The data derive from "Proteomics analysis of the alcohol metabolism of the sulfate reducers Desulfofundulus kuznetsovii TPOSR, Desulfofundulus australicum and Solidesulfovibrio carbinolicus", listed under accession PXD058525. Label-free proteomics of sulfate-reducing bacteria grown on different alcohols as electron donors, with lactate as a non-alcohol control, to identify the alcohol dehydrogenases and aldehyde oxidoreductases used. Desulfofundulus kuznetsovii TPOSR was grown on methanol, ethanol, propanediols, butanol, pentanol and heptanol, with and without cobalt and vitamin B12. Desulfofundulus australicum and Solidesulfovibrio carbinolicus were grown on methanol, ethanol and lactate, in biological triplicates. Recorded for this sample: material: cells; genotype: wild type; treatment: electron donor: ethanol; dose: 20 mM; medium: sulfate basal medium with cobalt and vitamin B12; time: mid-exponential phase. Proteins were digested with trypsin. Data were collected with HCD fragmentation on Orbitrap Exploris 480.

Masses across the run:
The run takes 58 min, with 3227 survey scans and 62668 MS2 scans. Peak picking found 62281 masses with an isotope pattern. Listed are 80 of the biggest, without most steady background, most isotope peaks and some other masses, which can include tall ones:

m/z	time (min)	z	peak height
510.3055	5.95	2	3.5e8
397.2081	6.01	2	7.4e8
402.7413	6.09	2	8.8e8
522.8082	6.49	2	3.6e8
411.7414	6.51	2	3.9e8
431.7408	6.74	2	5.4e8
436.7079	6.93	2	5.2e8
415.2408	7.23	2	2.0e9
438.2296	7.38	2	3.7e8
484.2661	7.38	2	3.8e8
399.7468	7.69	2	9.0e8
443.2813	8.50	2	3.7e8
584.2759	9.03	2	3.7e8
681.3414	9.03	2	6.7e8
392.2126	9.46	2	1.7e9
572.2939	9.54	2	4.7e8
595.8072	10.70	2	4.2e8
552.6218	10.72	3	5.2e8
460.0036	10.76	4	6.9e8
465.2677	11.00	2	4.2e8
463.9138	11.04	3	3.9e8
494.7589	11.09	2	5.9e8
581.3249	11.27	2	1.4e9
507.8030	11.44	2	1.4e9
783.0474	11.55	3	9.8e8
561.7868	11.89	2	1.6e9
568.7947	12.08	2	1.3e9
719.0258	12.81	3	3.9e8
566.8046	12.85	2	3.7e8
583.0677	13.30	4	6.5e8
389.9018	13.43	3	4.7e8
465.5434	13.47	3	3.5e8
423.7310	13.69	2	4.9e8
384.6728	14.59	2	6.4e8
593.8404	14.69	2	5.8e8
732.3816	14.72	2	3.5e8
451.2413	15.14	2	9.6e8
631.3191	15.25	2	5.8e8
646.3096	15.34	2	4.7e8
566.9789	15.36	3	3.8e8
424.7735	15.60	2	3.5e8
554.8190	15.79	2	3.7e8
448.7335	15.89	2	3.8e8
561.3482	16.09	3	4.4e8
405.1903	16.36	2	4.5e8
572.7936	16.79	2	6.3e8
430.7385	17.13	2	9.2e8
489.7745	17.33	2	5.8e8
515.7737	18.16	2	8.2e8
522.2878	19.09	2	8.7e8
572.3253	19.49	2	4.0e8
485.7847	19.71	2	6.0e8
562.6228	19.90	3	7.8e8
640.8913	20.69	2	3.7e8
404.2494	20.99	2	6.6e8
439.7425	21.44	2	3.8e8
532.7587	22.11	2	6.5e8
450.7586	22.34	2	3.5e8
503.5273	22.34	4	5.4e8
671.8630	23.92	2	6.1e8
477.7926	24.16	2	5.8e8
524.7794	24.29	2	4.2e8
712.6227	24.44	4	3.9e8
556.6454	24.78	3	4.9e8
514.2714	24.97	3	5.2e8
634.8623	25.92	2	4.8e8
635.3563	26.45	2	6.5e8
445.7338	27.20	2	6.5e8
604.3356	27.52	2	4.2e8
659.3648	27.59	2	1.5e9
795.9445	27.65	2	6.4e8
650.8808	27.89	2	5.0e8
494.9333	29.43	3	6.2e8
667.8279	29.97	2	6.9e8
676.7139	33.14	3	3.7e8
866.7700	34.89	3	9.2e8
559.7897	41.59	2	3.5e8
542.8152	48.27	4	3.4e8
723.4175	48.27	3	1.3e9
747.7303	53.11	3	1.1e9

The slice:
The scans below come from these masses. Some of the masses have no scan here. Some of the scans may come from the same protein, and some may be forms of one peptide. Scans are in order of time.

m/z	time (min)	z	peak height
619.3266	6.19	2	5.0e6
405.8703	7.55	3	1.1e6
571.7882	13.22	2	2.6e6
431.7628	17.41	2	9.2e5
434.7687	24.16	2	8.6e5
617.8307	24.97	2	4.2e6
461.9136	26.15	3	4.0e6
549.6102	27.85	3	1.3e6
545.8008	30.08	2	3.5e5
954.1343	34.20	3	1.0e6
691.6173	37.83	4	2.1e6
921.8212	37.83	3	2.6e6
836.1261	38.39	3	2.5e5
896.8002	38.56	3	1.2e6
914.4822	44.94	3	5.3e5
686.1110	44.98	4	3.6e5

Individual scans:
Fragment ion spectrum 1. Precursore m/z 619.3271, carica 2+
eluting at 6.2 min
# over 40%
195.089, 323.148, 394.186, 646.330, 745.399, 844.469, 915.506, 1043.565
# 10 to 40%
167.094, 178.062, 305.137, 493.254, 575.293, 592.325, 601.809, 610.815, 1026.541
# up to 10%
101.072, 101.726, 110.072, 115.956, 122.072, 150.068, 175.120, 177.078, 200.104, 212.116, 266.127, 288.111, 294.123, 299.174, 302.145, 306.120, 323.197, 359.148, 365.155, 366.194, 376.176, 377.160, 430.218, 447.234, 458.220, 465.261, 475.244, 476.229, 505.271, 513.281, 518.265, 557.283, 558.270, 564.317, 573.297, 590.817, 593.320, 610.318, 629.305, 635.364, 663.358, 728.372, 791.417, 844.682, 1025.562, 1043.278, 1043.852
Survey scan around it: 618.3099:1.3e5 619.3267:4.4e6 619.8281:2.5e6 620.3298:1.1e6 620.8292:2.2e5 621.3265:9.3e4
Explained peaks:
m/z 175.120: y1 +R
m/z 447.234: y5
m/z 575.293: y7 +GA
m/z 646.330: y8 +A
m/z 745.399: y9 +V
m/z 844.469: y10 +V
m/z 915.506: y11 +A
m/z 1043.565: y12 +Q
m/z 590.817: y13++ +H
m/z 195.089: b2 +GH
m/z 323.148: b3 +Q
m/z 394.186: b4 +A
m/z 493.254: b5 +V
m/z 592.325: b6 +V
m/z 663.358: b7 +A
m/z 791.417: b9 +GA
m/z 302.145: y3-NH3
m/z 557.283: y7-H2O
m/z 558.270: y7-NH3
m/z 629.305: y8-NH3
m/z 728.372: y9-NH3
m/z 1025.562: y12-H2O
m/z 1026.541: y12-NH3
m/z 513.281: y12-H2O++
m/z 177.078: b2-H2O
m/z 305.137: b3-H2O
m/z 306.120: b3-NH3
m/z 376.176: b4-H2O
m/z 377.160: b4-NH3
m/z 475.244: b5-H2O
m/z 476.229: b5-NH3
m/z 167.094: a2
m/z 465.261: a5
m/z 635.364: a7
m/z 610.318: precursor-H2O++
m/z 610.815: precursor-NH3++
m/z 200.104: internal QA
m/z 266.127: internal HQ
m/z 299.174: internal QAV
m/z 101.072: immonium Q
m/z 110.072: immonium H
First choice: GHQAVVAGAGASGR (confidence 99%)
Protein: UDP-N-acetylmuramoylalanine--D-glutamate ligase (murD, A0A4P6HJN9, Solidesulfovibrio carbinolicus)

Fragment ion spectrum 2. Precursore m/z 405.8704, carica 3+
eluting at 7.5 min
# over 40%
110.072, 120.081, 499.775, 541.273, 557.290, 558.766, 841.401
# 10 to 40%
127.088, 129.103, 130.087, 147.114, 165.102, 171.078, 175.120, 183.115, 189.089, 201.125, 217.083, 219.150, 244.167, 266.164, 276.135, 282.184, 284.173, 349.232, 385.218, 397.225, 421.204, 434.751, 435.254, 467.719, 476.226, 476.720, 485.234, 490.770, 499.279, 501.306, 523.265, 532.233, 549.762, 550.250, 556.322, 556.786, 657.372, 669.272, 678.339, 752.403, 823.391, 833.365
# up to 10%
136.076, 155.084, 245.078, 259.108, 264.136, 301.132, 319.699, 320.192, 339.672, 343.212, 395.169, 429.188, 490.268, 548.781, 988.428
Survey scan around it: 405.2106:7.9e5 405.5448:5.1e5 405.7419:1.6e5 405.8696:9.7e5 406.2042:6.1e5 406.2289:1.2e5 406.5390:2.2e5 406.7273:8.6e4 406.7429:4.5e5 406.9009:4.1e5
Explained peaks:
m/z 147.114: y1 +K
m/z 284.173: y2 +H
m/z 541.273: y5 +GAE
m/z 678.339: y6 +H
m/z 339.672: y6++
m/z 841.401: y7 +Y
m/z 421.204: y7++
m/z 485.234: y8++ +Q
m/z 558.766: y9++ +F
m/z 129.103: y1-H2O
m/z 130.087: y1-NH3
m/z 266.164: y2-H2O
m/z 523.265: y5-H2O
m/z 823.391: y7-H2O
m/z 476.226: y8-H2O++
m/z 476.720: y8-NH3++
m/z 549.762: y9-H2O++
m/z 550.250: y9-NH3++
m/z 219.150: a2
m/z 276.135: internal FQ
m/z 301.132: internal YH
m/z 395.169: internal HGAE
m/z 429.188: internal QYH
m/z 110.072: immonium H
m/z 120.081: immonium F
m/z 136.076: immonium Y
First choice: VFQYHGAEHK (confidence 99%)
Protein: DUF1385 domain-containing protein (C3Y92_06500, A0A4P6HIL8, Solidesulfovibrio carbinolicus)

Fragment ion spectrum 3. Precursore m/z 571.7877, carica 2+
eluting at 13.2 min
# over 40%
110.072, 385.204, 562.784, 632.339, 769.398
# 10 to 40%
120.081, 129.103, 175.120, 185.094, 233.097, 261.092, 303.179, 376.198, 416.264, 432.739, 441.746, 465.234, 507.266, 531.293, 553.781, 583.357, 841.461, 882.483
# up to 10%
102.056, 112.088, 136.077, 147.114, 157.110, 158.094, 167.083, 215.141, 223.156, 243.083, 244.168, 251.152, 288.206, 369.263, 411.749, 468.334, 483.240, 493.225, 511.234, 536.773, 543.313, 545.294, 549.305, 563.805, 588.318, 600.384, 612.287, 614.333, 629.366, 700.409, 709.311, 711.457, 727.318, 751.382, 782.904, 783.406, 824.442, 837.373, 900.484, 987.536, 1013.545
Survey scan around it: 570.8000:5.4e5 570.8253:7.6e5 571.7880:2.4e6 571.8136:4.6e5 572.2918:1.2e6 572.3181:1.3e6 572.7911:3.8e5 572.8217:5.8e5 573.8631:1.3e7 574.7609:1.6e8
Explained peaks:
m/z 175.120: y1 +R
m/z 288.206: y2 +L
m/z 416.264: y3 +Q
m/z 531.293: y4 +D
m/z 632.339: y5 +T
m/z 769.398: y6 +H
m/z 385.204: y6++
m/z 882.483: y7 +L
m/z 441.746: y7++
m/z 507.266: y8++ +M
m/z 261.092: b2 +EM
m/z 511.234: b4 +LH
m/z 612.287: b5 +T
m/z 727.318: b6 +D
m/z 157.110: y1-H2O
m/z 158.094: y1-NH3
m/z 614.333: y5-H2O
m/z 751.382: y6-H2O
m/z 376.198: y6-H2O++
m/z 432.739: y7-H2O++
m/z 243.083: b2-H2O
m/z 493.225: b4-H2O
m/z 102.056: a1
m/z 233.097: a2
m/z 483.240: a4
m/z 562.784: precursor-H2O++
m/z 223.156: internal LH-CO
m/z 251.152: internal LH
m/z 110.072: immonium H
m/z 112.088: immonium R-NH3
First choice: EMLHTDQLR (confidence 99%)
Protein: UDP-N-acetylmuramoylalanine--D-glutamate ligase (murD, A0A4P6HJN9, Solidesulfovibrio carbinolicus)

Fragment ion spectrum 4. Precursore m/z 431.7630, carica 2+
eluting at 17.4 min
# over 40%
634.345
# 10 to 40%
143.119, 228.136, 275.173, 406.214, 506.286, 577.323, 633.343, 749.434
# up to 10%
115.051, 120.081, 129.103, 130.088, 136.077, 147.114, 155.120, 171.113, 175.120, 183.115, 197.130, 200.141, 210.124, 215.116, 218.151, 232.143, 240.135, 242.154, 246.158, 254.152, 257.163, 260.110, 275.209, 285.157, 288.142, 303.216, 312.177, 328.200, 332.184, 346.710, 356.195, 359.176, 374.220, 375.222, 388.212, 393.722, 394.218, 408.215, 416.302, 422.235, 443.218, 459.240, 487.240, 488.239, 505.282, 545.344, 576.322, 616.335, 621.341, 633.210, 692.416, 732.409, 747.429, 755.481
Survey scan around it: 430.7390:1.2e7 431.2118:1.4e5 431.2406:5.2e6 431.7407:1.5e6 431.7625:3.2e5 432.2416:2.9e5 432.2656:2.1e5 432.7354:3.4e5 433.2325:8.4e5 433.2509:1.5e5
Explained peaks:
m/z 147.114: y1 +K
m/z 303.216: y2 +R
m/z 416.302: y3 +L
m/z 545.344: y4 +E
m/z 692.416: y5 +F
m/z 346.710: y5++
m/z 749.434: y6 +G
m/z 375.222: y6++
m/z 171.113: b2 +LG
m/z 129.103: y1-H2O
m/z 130.088: y1-NH3
m/z 732.409: y6-NH3
m/z 143.119: a2
m/z 120.081: immonium F
First choice: LGFELRK (confidence 95%)
Protein: Uncharacterized protein (C3Y92_20560, A0A4P6HQR3, Solidesulfovibrio carbinolicus)
Likely interfering peptide: GGLGAVMGAK (2+), giving b2 115.051, y2 218.151, b3 228.136, y3 275.173, b4 285.157, b5 356.195, y4 406.214, y5 505.282, y6 576.322, y7 633.343

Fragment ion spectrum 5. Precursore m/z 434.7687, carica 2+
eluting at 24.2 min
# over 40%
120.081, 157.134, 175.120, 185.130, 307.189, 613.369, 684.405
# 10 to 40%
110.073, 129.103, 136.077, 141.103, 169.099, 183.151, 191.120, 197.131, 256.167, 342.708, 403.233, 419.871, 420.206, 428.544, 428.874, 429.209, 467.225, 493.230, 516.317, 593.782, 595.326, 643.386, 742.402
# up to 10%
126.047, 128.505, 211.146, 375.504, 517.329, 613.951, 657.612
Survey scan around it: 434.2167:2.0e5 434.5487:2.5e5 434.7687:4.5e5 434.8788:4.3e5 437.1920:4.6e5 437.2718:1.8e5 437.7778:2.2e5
Explained peaks:
m/z 175.120: y1 +R
m/z 403.233: y3 +LD
m/z 516.317: y4 +L
m/z 613.369: y5 +P
m/z 307.189: y5++
m/z 684.405: y6 +A
m/z 342.708: y6++
m/z 185.130: b2 +AL
m/z 256.167: b3 +A
m/z 157.134: a2
m/z 141.103: internal AP-CO
m/z 169.099: internal AP
m/z 183.151: internal PL-CO
m/z 211.146: internal PL
First choice: ALAPLLDR (confidence 99%)
Protein: C-di-GMP phosphodiesterase (C3Y92_03430, A0A4P6HIU4, Solidesulfovibrio carbinolicus)

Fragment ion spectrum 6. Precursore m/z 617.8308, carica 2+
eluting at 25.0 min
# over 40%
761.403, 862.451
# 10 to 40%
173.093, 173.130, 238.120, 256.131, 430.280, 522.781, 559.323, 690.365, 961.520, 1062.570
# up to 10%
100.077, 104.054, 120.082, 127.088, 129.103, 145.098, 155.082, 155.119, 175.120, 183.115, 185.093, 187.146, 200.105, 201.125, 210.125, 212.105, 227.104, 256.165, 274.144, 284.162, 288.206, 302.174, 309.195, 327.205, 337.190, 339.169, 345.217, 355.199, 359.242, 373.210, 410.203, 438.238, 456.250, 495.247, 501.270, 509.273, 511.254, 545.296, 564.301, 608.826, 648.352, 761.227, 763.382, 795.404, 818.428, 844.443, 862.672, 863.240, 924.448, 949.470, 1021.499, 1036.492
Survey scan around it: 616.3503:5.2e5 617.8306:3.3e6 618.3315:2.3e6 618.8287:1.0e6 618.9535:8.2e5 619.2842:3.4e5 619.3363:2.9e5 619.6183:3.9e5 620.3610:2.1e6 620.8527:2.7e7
Explained peaks:
m/z 175.120: y1 +R
m/z 288.206: y2 +I
m/z 359.242: y3 +A
m/z 430.280: y4 +A
m/z 559.323: y5 +E
m/z 690.365: y6 +M
m/z 761.403: y7 +A
m/z 862.451: y8 +T
m/z 961.520: y9 +V
m/z 1062.570: y10 +T
m/z 173.093: b2 +AT
m/z 274.144: b3 +T
m/z 373.210: b4 +V
m/z 545.296: b6 +TA
m/z 844.443: y8-H2O
m/z 522.781: y10-H2O++
m/z 155.082: b2-H2O
m/z 256.131: b3-H2O
m/z 355.199: b4-H2O
m/z 456.250: b5-H2O
m/z 145.098: a2
m/z 345.217: a4
m/z 608.826: precursor-H2O++
m/z 173.130: internal TV-CO
m/z 183.115: internal TV-H2O
m/z 201.125: internal TV
m/z 256.165: internal AAI
m/z 284.162: internal TTV-H2O
m/z 302.174: internal TTV
m/z 104.054: immonium M
First choice: ATTVTAMEAAIR (confidence 99%)
Protein: UDP-N-acetylmuramoylalanine--D-glutamate ligase (murD, A0A4P6HJN9, Solidesulfovibrio carbinolicus)

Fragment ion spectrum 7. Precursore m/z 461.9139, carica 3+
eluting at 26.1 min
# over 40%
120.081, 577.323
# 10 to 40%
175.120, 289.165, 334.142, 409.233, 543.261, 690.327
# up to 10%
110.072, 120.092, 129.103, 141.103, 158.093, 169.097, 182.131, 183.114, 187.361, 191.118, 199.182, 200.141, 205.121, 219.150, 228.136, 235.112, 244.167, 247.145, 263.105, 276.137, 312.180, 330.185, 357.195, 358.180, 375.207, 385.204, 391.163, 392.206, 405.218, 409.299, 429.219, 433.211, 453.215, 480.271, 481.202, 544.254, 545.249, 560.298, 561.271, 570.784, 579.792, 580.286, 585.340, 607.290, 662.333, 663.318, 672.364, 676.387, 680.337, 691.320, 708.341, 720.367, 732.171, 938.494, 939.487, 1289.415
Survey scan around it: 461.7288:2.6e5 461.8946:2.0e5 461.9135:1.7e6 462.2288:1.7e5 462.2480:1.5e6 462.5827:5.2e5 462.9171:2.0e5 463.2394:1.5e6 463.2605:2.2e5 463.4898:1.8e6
Explained peaks:
m/z 175.120: y1 +R
m/z 312.180: y2 +H
m/z 409.233: y3 +P
m/z 205.121: y3++
m/z 480.271: y4 +A
m/z 577.323: y5 +P
m/z 289.165: y5++
m/z 676.387: y6 +V
m/z 938.494: y8 +DF
m/z 228.136: b2 +QV
m/z 375.207: b3 +F
m/z 561.271: b5 +AD
m/z 708.341: b6 +F
m/z 158.093: y1-NH3
m/z 392.206: y3-NH3
m/z 560.298: y5-NH3
m/z 330.185: y6-NH3++
m/z 357.195: b3-H2O
m/z 358.180: b3-NH3
m/z 429.219: b4-NH3
m/z 543.261: b5-H2O
m/z 690.327: b6-H2O
m/z 691.320: b6-NH3
m/z 200.141: a2
m/z 141.103: internal PA-CO
m/z 169.097: internal PA
m/z 219.150: internal VF-CO
m/z 247.145: internal VF
m/z 263.105: internal DF
m/z 334.142: internal FAD
m/z 433.211: internal VFAD
m/z 110.072: immonium H
m/z 120.081: immonium F
First choice: QVFADFVPAPHR (confidence 99%)
Protein: UDP-N-acetylmuramoylalanine--D-glutamate ligase (murD, A0A4P6HJN9, Solidesulfovibrio carbinolicus)

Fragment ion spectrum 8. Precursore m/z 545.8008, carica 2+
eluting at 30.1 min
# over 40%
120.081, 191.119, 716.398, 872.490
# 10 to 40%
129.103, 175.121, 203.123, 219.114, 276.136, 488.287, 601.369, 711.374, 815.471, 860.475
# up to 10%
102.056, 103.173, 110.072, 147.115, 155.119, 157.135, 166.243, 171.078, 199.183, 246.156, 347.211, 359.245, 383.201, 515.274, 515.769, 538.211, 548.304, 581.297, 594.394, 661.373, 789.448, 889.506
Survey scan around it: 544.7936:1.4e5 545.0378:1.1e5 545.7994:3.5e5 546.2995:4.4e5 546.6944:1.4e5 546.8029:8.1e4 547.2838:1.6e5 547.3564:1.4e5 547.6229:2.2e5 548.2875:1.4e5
Explained peaks:
m/z 175.121: y1 +R
m/z 246.156: y2 +A
m/z 359.245: y3 +L
m/z 488.287: y4 +E
m/z 601.369: y5 +I
m/z 716.398: y6 +D
m/z 815.471: y7 +V
m/z 872.490: y8 +G
m/z 219.114: b2 +AF
m/z 276.136: b3 +G
m/z 191.119: a2
m/z 102.056: immonium E
m/z 120.081: immonium F
First choice: AFGVDIELAR (confidence 99%)
Protein: UDP-N-acetylmuramoylalanine--D-glutamate ligase (murD, A0A4P6HJN9, Solidesulfovibrio carbinolicus)

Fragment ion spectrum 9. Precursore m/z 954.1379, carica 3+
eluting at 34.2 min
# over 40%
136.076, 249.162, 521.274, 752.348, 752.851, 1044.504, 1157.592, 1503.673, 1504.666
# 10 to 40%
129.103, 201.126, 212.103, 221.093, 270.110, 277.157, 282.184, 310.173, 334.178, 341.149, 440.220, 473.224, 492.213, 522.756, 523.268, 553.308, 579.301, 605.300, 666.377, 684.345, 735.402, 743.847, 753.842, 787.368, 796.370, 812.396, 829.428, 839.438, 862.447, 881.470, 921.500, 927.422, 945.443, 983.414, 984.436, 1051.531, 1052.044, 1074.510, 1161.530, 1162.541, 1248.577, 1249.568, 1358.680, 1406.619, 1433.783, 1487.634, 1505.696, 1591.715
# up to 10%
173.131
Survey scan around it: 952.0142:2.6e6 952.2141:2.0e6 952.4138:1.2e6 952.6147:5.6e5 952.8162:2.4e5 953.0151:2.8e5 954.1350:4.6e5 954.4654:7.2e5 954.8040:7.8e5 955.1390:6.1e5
Explained peaks:
m/z 310.173: y2 +YK
m/z 521.274: y4 +PN
m/z 684.345: y5 +Y
m/z 812.396: y6 +Q
m/z 927.422: y7 +D
m/z 1074.510: y8 +F
m/z 1161.530: y9 +S
m/z 1248.577: y10 +S
m/z 1406.619: y12 +GT
m/z 1503.673: y13 +P
m/z 752.348: y13++
m/z 1051.531: y19++
m/z 277.157: b2 +IY
m/z 605.300: b6
m/z 945.443: b10
m/z 1044.504: b11 +V
m/z 1157.592: b12 +L
m/z 129.103: y1-H2O
m/z 743.847: y13-NH3++
m/z 249.162: a2
m/z 173.131: internal LS-CO
m/z 201.126: internal LS
m/z 212.103: internal PN
m/z 270.110: internal PGD
m/z 341.149: internal APGD
m/z 440.220: internal PGDAV
m/z 136.076: immonium Y
m/z 752.851: y13++ 13C
m/z 1162.541: y9 13C
m/z 1504.666: y13 13C
First choice: IYADAAPGDAVLLSPGTSSFDQYPNYK (confidence 99%)
Protein: UDP-N-acetylmuramoylalanine--D-glutamate ligase (murD, A0A4P6HJN9, Solidesulfovibrio carbinolicus)

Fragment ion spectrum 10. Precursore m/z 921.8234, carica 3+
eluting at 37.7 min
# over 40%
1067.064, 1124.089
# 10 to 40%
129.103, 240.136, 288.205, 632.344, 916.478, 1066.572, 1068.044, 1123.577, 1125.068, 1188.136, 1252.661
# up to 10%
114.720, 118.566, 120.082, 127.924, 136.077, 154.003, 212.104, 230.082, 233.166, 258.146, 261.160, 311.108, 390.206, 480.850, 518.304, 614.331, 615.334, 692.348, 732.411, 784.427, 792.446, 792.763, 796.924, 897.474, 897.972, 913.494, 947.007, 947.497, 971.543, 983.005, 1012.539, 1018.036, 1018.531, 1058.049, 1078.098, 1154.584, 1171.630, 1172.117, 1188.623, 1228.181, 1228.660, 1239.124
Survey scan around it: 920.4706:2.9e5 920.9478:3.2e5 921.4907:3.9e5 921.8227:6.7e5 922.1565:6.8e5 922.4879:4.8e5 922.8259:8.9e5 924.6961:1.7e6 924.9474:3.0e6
Explained peaks:
m/z 288.205: y2 +LR
m/z 897.474: y16++
m/z 947.007: y17++ +V
m/z 1018.036: y19++ +AA
m/z 1066.572: y20++ +P
m/z 1123.577: y21++ +N
m/z 261.160: b2 +FL
m/z 390.206: b3 +E
m/z 518.304: b4 +K
m/z 632.344: b5 +N
m/z 1058.049: y20-NH3++
m/z 614.331: b5-H2O
m/z 1154.584: b11-H2O
m/z 1172.117: b22-H2O++
m/z 233.166: a2
m/z 240.136: internal PAA
m/z 258.146: internal AVS
m/z 120.082: immonium F
m/z 136.077: immonium Y
m/z 897.972: y16++ 13C
m/z 1018.531: y19++ 13C
First choice: FLEKNPAAVSDELRAEAVSLGYDLR (confidence 90%)
Protein: UDP-N-acetylmuramoylalanine--D-glutamate ligase (murD, A0A4P6HJN9, Solidesulfovibrio carbinolicus)

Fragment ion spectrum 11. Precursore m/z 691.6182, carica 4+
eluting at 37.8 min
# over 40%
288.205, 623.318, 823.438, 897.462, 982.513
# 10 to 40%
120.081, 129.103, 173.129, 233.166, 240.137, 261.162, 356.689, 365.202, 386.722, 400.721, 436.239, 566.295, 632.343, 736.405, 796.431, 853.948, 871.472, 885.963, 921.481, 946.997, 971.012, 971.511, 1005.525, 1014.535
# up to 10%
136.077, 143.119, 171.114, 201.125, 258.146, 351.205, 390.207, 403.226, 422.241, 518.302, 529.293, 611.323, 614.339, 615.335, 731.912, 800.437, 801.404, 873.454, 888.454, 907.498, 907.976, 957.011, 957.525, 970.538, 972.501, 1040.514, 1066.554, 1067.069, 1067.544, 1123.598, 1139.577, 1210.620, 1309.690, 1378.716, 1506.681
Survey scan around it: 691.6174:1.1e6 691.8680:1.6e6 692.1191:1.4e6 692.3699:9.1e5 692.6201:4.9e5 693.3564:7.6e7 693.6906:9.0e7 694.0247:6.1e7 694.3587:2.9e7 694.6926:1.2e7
Same neutral mass as scan 10, in a different charge state and at about the same time. Recurring here: scan 10's b2, b3, b4, b5, y2, y16++, y17++ and y20++.
Explained peaks:
m/z 288.205: y2 +LR
m/z 566.295: y4 +YD
m/z 623.318: y5 +G
m/z 736.405: y6 +L
m/z 823.438: y7 +S
m/z 731.912: y13++
m/z 796.431: y14++ +E
m/z 853.948: y15++ +D
m/z 897.462: y16++ +S
m/z 946.997: y17++ +V
m/z 982.513: y18++ +A
m/z 1066.554: y20++ +PA
m/z 261.162: b2 +FL
m/z 390.207: b3 +E
m/z 518.302: b4 +K
m/z 632.343: b5 +N
m/z 365.202: b6++ +P
m/z 800.437: b7 +A
m/z 400.721: b7++
m/z 871.472: b8 +A
m/z 436.239: b8++
m/z 970.538: b9 +V
m/z 529.293: b10++ +S
m/z 885.963: b16++
m/z 921.481: b17++ +A
m/z 971.012: b18++ +V
m/z 1014.535: b19++ +S
m/z 888.454: y16-H2O++
m/z 614.339: b5-H2O
m/z 356.689: b6-NH3++
m/z 1005.525: b19-H2O++
m/z 233.166: a2
m/z 143.119: internal AV-CO
m/z 171.114: internal AV
m/z 173.129: internal SL-CO
m/z 201.125: internal SL
m/z 240.137: internal PAA
m/z 258.146: internal EK
m/z 120.081: immonium F
m/z 136.077: immonium Y
m/z 971.511: b18++ 13C
First choice: FLEKNPAAVSDELRAEAVSLGYDLR (confidence 99%)
Protein: UDP-N-acetylmuramoylalanine--D-glutamate ligase (murD, A0A4P6HJN9, Solidesulfovibrio carbinolicus)

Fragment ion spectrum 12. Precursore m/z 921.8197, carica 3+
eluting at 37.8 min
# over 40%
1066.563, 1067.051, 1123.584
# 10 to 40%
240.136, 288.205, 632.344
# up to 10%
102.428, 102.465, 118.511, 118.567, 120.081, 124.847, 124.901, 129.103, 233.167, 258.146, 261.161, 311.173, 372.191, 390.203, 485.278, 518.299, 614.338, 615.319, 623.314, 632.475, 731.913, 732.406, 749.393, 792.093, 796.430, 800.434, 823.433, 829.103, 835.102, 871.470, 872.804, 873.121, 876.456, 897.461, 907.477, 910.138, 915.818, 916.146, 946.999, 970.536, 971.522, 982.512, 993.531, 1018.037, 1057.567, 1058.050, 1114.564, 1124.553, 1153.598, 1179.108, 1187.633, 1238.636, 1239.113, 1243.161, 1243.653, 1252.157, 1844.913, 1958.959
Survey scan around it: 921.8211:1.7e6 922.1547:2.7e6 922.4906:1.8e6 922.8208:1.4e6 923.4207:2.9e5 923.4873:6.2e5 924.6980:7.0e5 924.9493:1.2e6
The same neutral mass as scan 11, at another charge and at about the same time. Recurring here: that scan's y5, y7, y13++, y14++, y16++, y17++, y18++ and y20++.
Explained peaks:
m/z 288.205: y2 +LR
m/z 623.314: y5 +GYD
m/z 823.433: y7 +SL
m/z 993.531: y9 +AV
m/z 731.913: y13++
m/z 796.430: y14++ +E
m/z 897.461: y16++ +SD
m/z 946.999: y17++ +V
m/z 982.512: y18++ +A
m/z 1018.037: y19++ +A
m/z 1066.563: y20++ +P
m/z 1123.584: y21++ +N
m/z 1187.633: y22++ +K
m/z 792.093: y22+++
m/z 1252.157: y23++ +E
m/z 835.102: y23+++
m/z 261.161: b2 +FL
m/z 390.203: b3 +E
m/z 518.299: b4 +K
m/z 632.344: b5 +N
m/z 800.434: b7 +PA
m/z 871.470: b8 +A
m/z 970.536: b9 +V
m/z 1057.567: b10 +S
m/z 1238.636: b23++
m/z 1058.050: y20-NH3++
m/z 1114.564: y21-H2O++
m/z 1179.108: y22-NH3++
m/z 1243.161: y23-H2O++
m/z 1243.653: y23-NH3++
m/z 372.191: b3-H2O
m/z 614.338: b5-H2O
m/z 615.319: b5-NH3
m/z 233.167: a2
m/z 915.818: precursor-H2O+++
m/z 916.146: precursor-NH3+++
m/z 240.136: internal PAA
m/z 258.146: internal EK
m/z 485.278: internal LEKN
m/z 120.081: immonium F
First choice: FLEKNPAAVSDELRAEAVSLGYDLR (confidence 99%)
Protein: UDP-N-acetylmuramoylalanine--D-glutamate ligase (murD, A0A4P6HJN9, Solidesulfovibrio carbinolicus)

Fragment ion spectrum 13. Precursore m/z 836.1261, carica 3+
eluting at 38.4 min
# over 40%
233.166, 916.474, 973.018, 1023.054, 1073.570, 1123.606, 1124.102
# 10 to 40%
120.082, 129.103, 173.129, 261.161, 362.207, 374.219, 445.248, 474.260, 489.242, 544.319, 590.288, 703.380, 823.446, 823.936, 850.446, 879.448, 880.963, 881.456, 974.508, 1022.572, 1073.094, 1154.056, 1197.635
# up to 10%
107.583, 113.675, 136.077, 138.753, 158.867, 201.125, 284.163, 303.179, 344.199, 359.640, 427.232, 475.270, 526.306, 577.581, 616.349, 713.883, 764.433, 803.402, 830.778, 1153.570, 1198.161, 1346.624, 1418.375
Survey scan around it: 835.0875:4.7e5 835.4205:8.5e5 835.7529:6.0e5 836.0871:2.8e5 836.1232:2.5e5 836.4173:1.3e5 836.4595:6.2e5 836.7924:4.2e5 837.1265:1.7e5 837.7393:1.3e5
Explained peaks:
m/z 303.179: y3 +AGR
m/z 374.219: y4 +A
m/z 489.242: y5 +D
m/z 590.288: y6 +T
m/z 703.380: y7 +L
m/z 850.446: y8 +F
m/z 475.270: y9++ +V
m/z 823.446: y15++
m/z 880.963: y16++ +D
m/z 916.474: y17++ +A
m/z 973.018: y18++ +L
m/z 1073.094: y20++ +TV
m/z 1123.606: y21++ +T
m/z 261.161: b2 +LF
m/z 362.207: b3 +T
m/z 344.199: b3-H2O
m/z 445.248: b4-H2O
m/z 544.319: b5-H2O
m/z 713.883: b13-NH3++
m/z 233.166: a2
m/z 173.129: internal TV-CO
m/z 201.125: internal TV
m/z 120.082: immonium F
m/z 881.456: y16++ 13C
m/z 1124.102: y21++ 13C
First choice: LFTTVLADRPELSNVFLTDAAGR (confidence 90%)
Protein: histidine kinase (C3Y92_15545, A0A4P6HNC5, Solidesulfovibrio carbinolicus)

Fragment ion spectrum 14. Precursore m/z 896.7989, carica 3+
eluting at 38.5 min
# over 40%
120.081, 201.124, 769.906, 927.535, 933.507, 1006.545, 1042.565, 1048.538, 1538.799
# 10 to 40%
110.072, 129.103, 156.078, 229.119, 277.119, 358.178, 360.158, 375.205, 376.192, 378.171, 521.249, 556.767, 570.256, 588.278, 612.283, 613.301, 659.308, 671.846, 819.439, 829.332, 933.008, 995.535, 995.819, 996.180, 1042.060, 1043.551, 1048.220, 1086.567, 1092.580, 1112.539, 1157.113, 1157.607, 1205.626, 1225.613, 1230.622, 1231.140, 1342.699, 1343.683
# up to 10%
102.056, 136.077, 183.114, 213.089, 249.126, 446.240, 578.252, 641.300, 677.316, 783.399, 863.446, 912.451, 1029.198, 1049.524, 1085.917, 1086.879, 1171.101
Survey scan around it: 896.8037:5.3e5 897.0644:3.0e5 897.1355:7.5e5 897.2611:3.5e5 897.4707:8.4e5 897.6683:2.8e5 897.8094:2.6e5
Explained peaks:
m/z 927.535: y9
m/z 1042.565: y10 +D
m/z 1205.626: y11 +Y
m/z 1342.699: y12 +H
m/z 671.846: y12++
m/z 1538.799: y14 +PV
m/z 769.906: y14++
m/z 819.439: y15++ +V
m/z 933.008: y18++ +AGV
m/z 1006.545: y19++ +F
m/z 1042.060: y20++ +A
m/z 1092.580: y21++ +T
m/z 1157.113: y22++ +E
m/z 1230.622: y23++ +F
m/z 229.119: b2 +EV
m/z 376.192: b3 +F
m/z 677.316: b6 +ETA
m/z 358.178: b3-H2O
m/z 588.278: b5-H2O
m/z 659.308: b6-H2O
m/z 102.056: a1
m/z 201.124: a2
m/z 213.089: internal DP
m/z 249.126: internal FE-CO
m/z 277.119: internal FE
m/z 360.158: internal FET-H2O
m/z 375.205: internal FAGV
m/z 378.171: internal FET
m/z 612.283: internal PVHYD
m/z 110.072: immonium H
m/z 120.081: immonium F
m/z 136.077: immonium Y
m/z 933.507: y18++ 13C
m/z 1157.607: y22++ 13C
First choice: EVFETAFAGVVPVHYDPTLAEAVAR (confidence 99%)
Protein: UDP-N-acetylmuramoylalanine--D-glutamate ligase (murD, A0A4P6HJN9, Solidesulfovibrio carbinolicus)

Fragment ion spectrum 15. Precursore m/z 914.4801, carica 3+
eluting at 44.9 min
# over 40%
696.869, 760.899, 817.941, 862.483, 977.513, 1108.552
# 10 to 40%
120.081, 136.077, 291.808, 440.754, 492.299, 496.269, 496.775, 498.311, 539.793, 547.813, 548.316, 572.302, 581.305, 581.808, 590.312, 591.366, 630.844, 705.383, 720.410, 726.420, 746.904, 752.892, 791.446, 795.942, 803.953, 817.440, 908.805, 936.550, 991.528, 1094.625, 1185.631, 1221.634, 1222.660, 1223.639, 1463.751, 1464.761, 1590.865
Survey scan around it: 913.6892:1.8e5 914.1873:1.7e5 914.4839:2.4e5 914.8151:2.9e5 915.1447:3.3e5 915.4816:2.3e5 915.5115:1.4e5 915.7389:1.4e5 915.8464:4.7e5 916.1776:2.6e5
Explained peaks:
m/z 492.299: y4
m/z 591.366: y5 +V
m/z 720.410: y6 +E
m/z 791.446: y7 +A
m/z 862.483: y8 +A
m/z 977.513: y9 +D
m/z 1108.552: y10 +M
m/z 1221.634: y11 +L
m/z 1463.751: y13 +NQ
m/z 498.311: b4
m/z 726.420: b6 +LD
m/z 991.528: b8 +HQ
m/z 496.269: b8++
m/z 539.793: b9++ +S
m/z 590.312: b10++ +T
m/z 696.869: b12++ +VN
m/z 760.899: b13++ +Q
m/z 817.440: b14++ +L
m/z 581.305: b10-H2O++
m/z 581.808: b10-NH3++
m/z 630.844: b11-H2O++
m/z 908.805: precursor-NH3+++
m/z 120.081: immonium F
m/z 817.941: b14++ 13C
m/z 1464.761: y13 13C
First choice: RLLDLDHQSTVNQLMDAAEVLGFR (confidence 99%)
Protein: Uncharacterized protein (C3Y92_20560, A0A4P6HQR3, Solidesulfovibrio carbinolicus)

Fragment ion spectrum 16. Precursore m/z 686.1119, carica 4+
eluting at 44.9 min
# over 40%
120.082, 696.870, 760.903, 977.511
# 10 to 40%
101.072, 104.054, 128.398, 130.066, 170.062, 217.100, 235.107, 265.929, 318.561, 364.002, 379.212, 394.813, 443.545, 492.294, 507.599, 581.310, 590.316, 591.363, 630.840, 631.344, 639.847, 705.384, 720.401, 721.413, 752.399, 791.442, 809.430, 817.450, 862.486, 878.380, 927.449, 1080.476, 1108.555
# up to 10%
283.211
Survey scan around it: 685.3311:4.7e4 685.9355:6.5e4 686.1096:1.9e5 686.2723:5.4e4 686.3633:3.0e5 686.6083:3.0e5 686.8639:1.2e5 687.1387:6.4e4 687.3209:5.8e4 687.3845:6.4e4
The same neutral mass as scan 15, in a different charge state and at about the same time. Recurring here: scan 15's b14++, y4, y5, y6, y7, y8, y9 and y10.
Explained peaks:
m/z 379.212: y3 +GFR
m/z 492.294: y4 +L
m/z 591.363: y5 +V
m/z 720.401: y6 +E
m/z 791.442: y7 +A
m/z 862.486: y8 +A
m/z 977.511: y9 +D
m/z 1108.555: y10 +M
m/z 590.316: b10++
m/z 639.847: b11++ +V
m/z 696.870: b12++ +N
m/z 760.903: b13++ +Q
m/z 507.599: b13+++
m/z 817.450: b14++ +L
m/z 581.310: b10-H2O++
m/z 630.840: b11-H2O++
m/z 631.344: b11-NH3++
m/z 752.399: b13-NH3++
m/z 101.072: immonium Q
m/z 104.054: immonium M
m/z 120.082: immonium F
First choice: RLLDLDHQSTVNQLMDAAEVLGFR (confidence 99%)
Protein: Uncharacterized protein (C3Y92_20560, A0A4P6HQR3, Solidesulfovibrio carbinolicus)

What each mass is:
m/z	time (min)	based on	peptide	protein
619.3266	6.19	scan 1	GHQAVVAGAGASGR	murD
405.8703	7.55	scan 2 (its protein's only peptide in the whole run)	VFQYHGAEHK	DUF1385 domain-containing protein (A0A4P6HIL8) (rests on one peptide)
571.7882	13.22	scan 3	EMLHTDQLR	murD
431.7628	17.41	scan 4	LGFELRK	Uncharacterized protein (A0A4P6HQR3)
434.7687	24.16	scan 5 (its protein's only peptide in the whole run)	ALAPLLDR	C-di-GMP phosphodiesterase (A0A4P6HIU4) (rests on one peptide)
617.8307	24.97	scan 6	ATTVTAMEAAIR	murD
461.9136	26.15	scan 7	QVFADFVPAPHR	murD
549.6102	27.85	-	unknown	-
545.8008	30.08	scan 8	AFGVDIELAR	murD
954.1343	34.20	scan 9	IYADAAPGDAVLLSPGTSSFDQYPNYK	murD
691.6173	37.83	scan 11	FLEKNPAAVSDELRAEAVSLGYDLR	murD
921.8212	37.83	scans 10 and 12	FLEKNPAAVSDELRAEAVSLGYDLR	murD
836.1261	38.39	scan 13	LFTTVLADRPELSNVFLTDAAGR	histidine kinase (A0A4P6HNC5)
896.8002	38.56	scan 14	EVFETAFAGVVPVHYDPTLAEAVAR	murD
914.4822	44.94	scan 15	RLLDLDHQSTVNQLMDAAEVLGFR	Uncharacterized protein (A0A4P6HQR3)
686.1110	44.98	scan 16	RLLDLDHQSTVNQLMDAAEVLGFR	Uncharacterized protein (A0A4P6HQR3)

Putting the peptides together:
- Scans 1, 3, 6, 7, 8, 9, 10, 11, 12 and 14: 8 peptides of UDP-N-acetylmuramoylalanine--D-glutamate ligase (murD, A0A4P6HJN9, Solidesulfovibrio carbinolicus). These scans cover residues 3-25, 40-64, 275-296, 314-325 and 366-417 of its 442 residues.
- Scans 4, 15 and 16: 2 peptides of Uncharacterized protein (C3Y92_20560, A0A4P6HQR3, Solidesulfovibrio carbinolicus). These scans cover residues 110-140 of its 159 residues.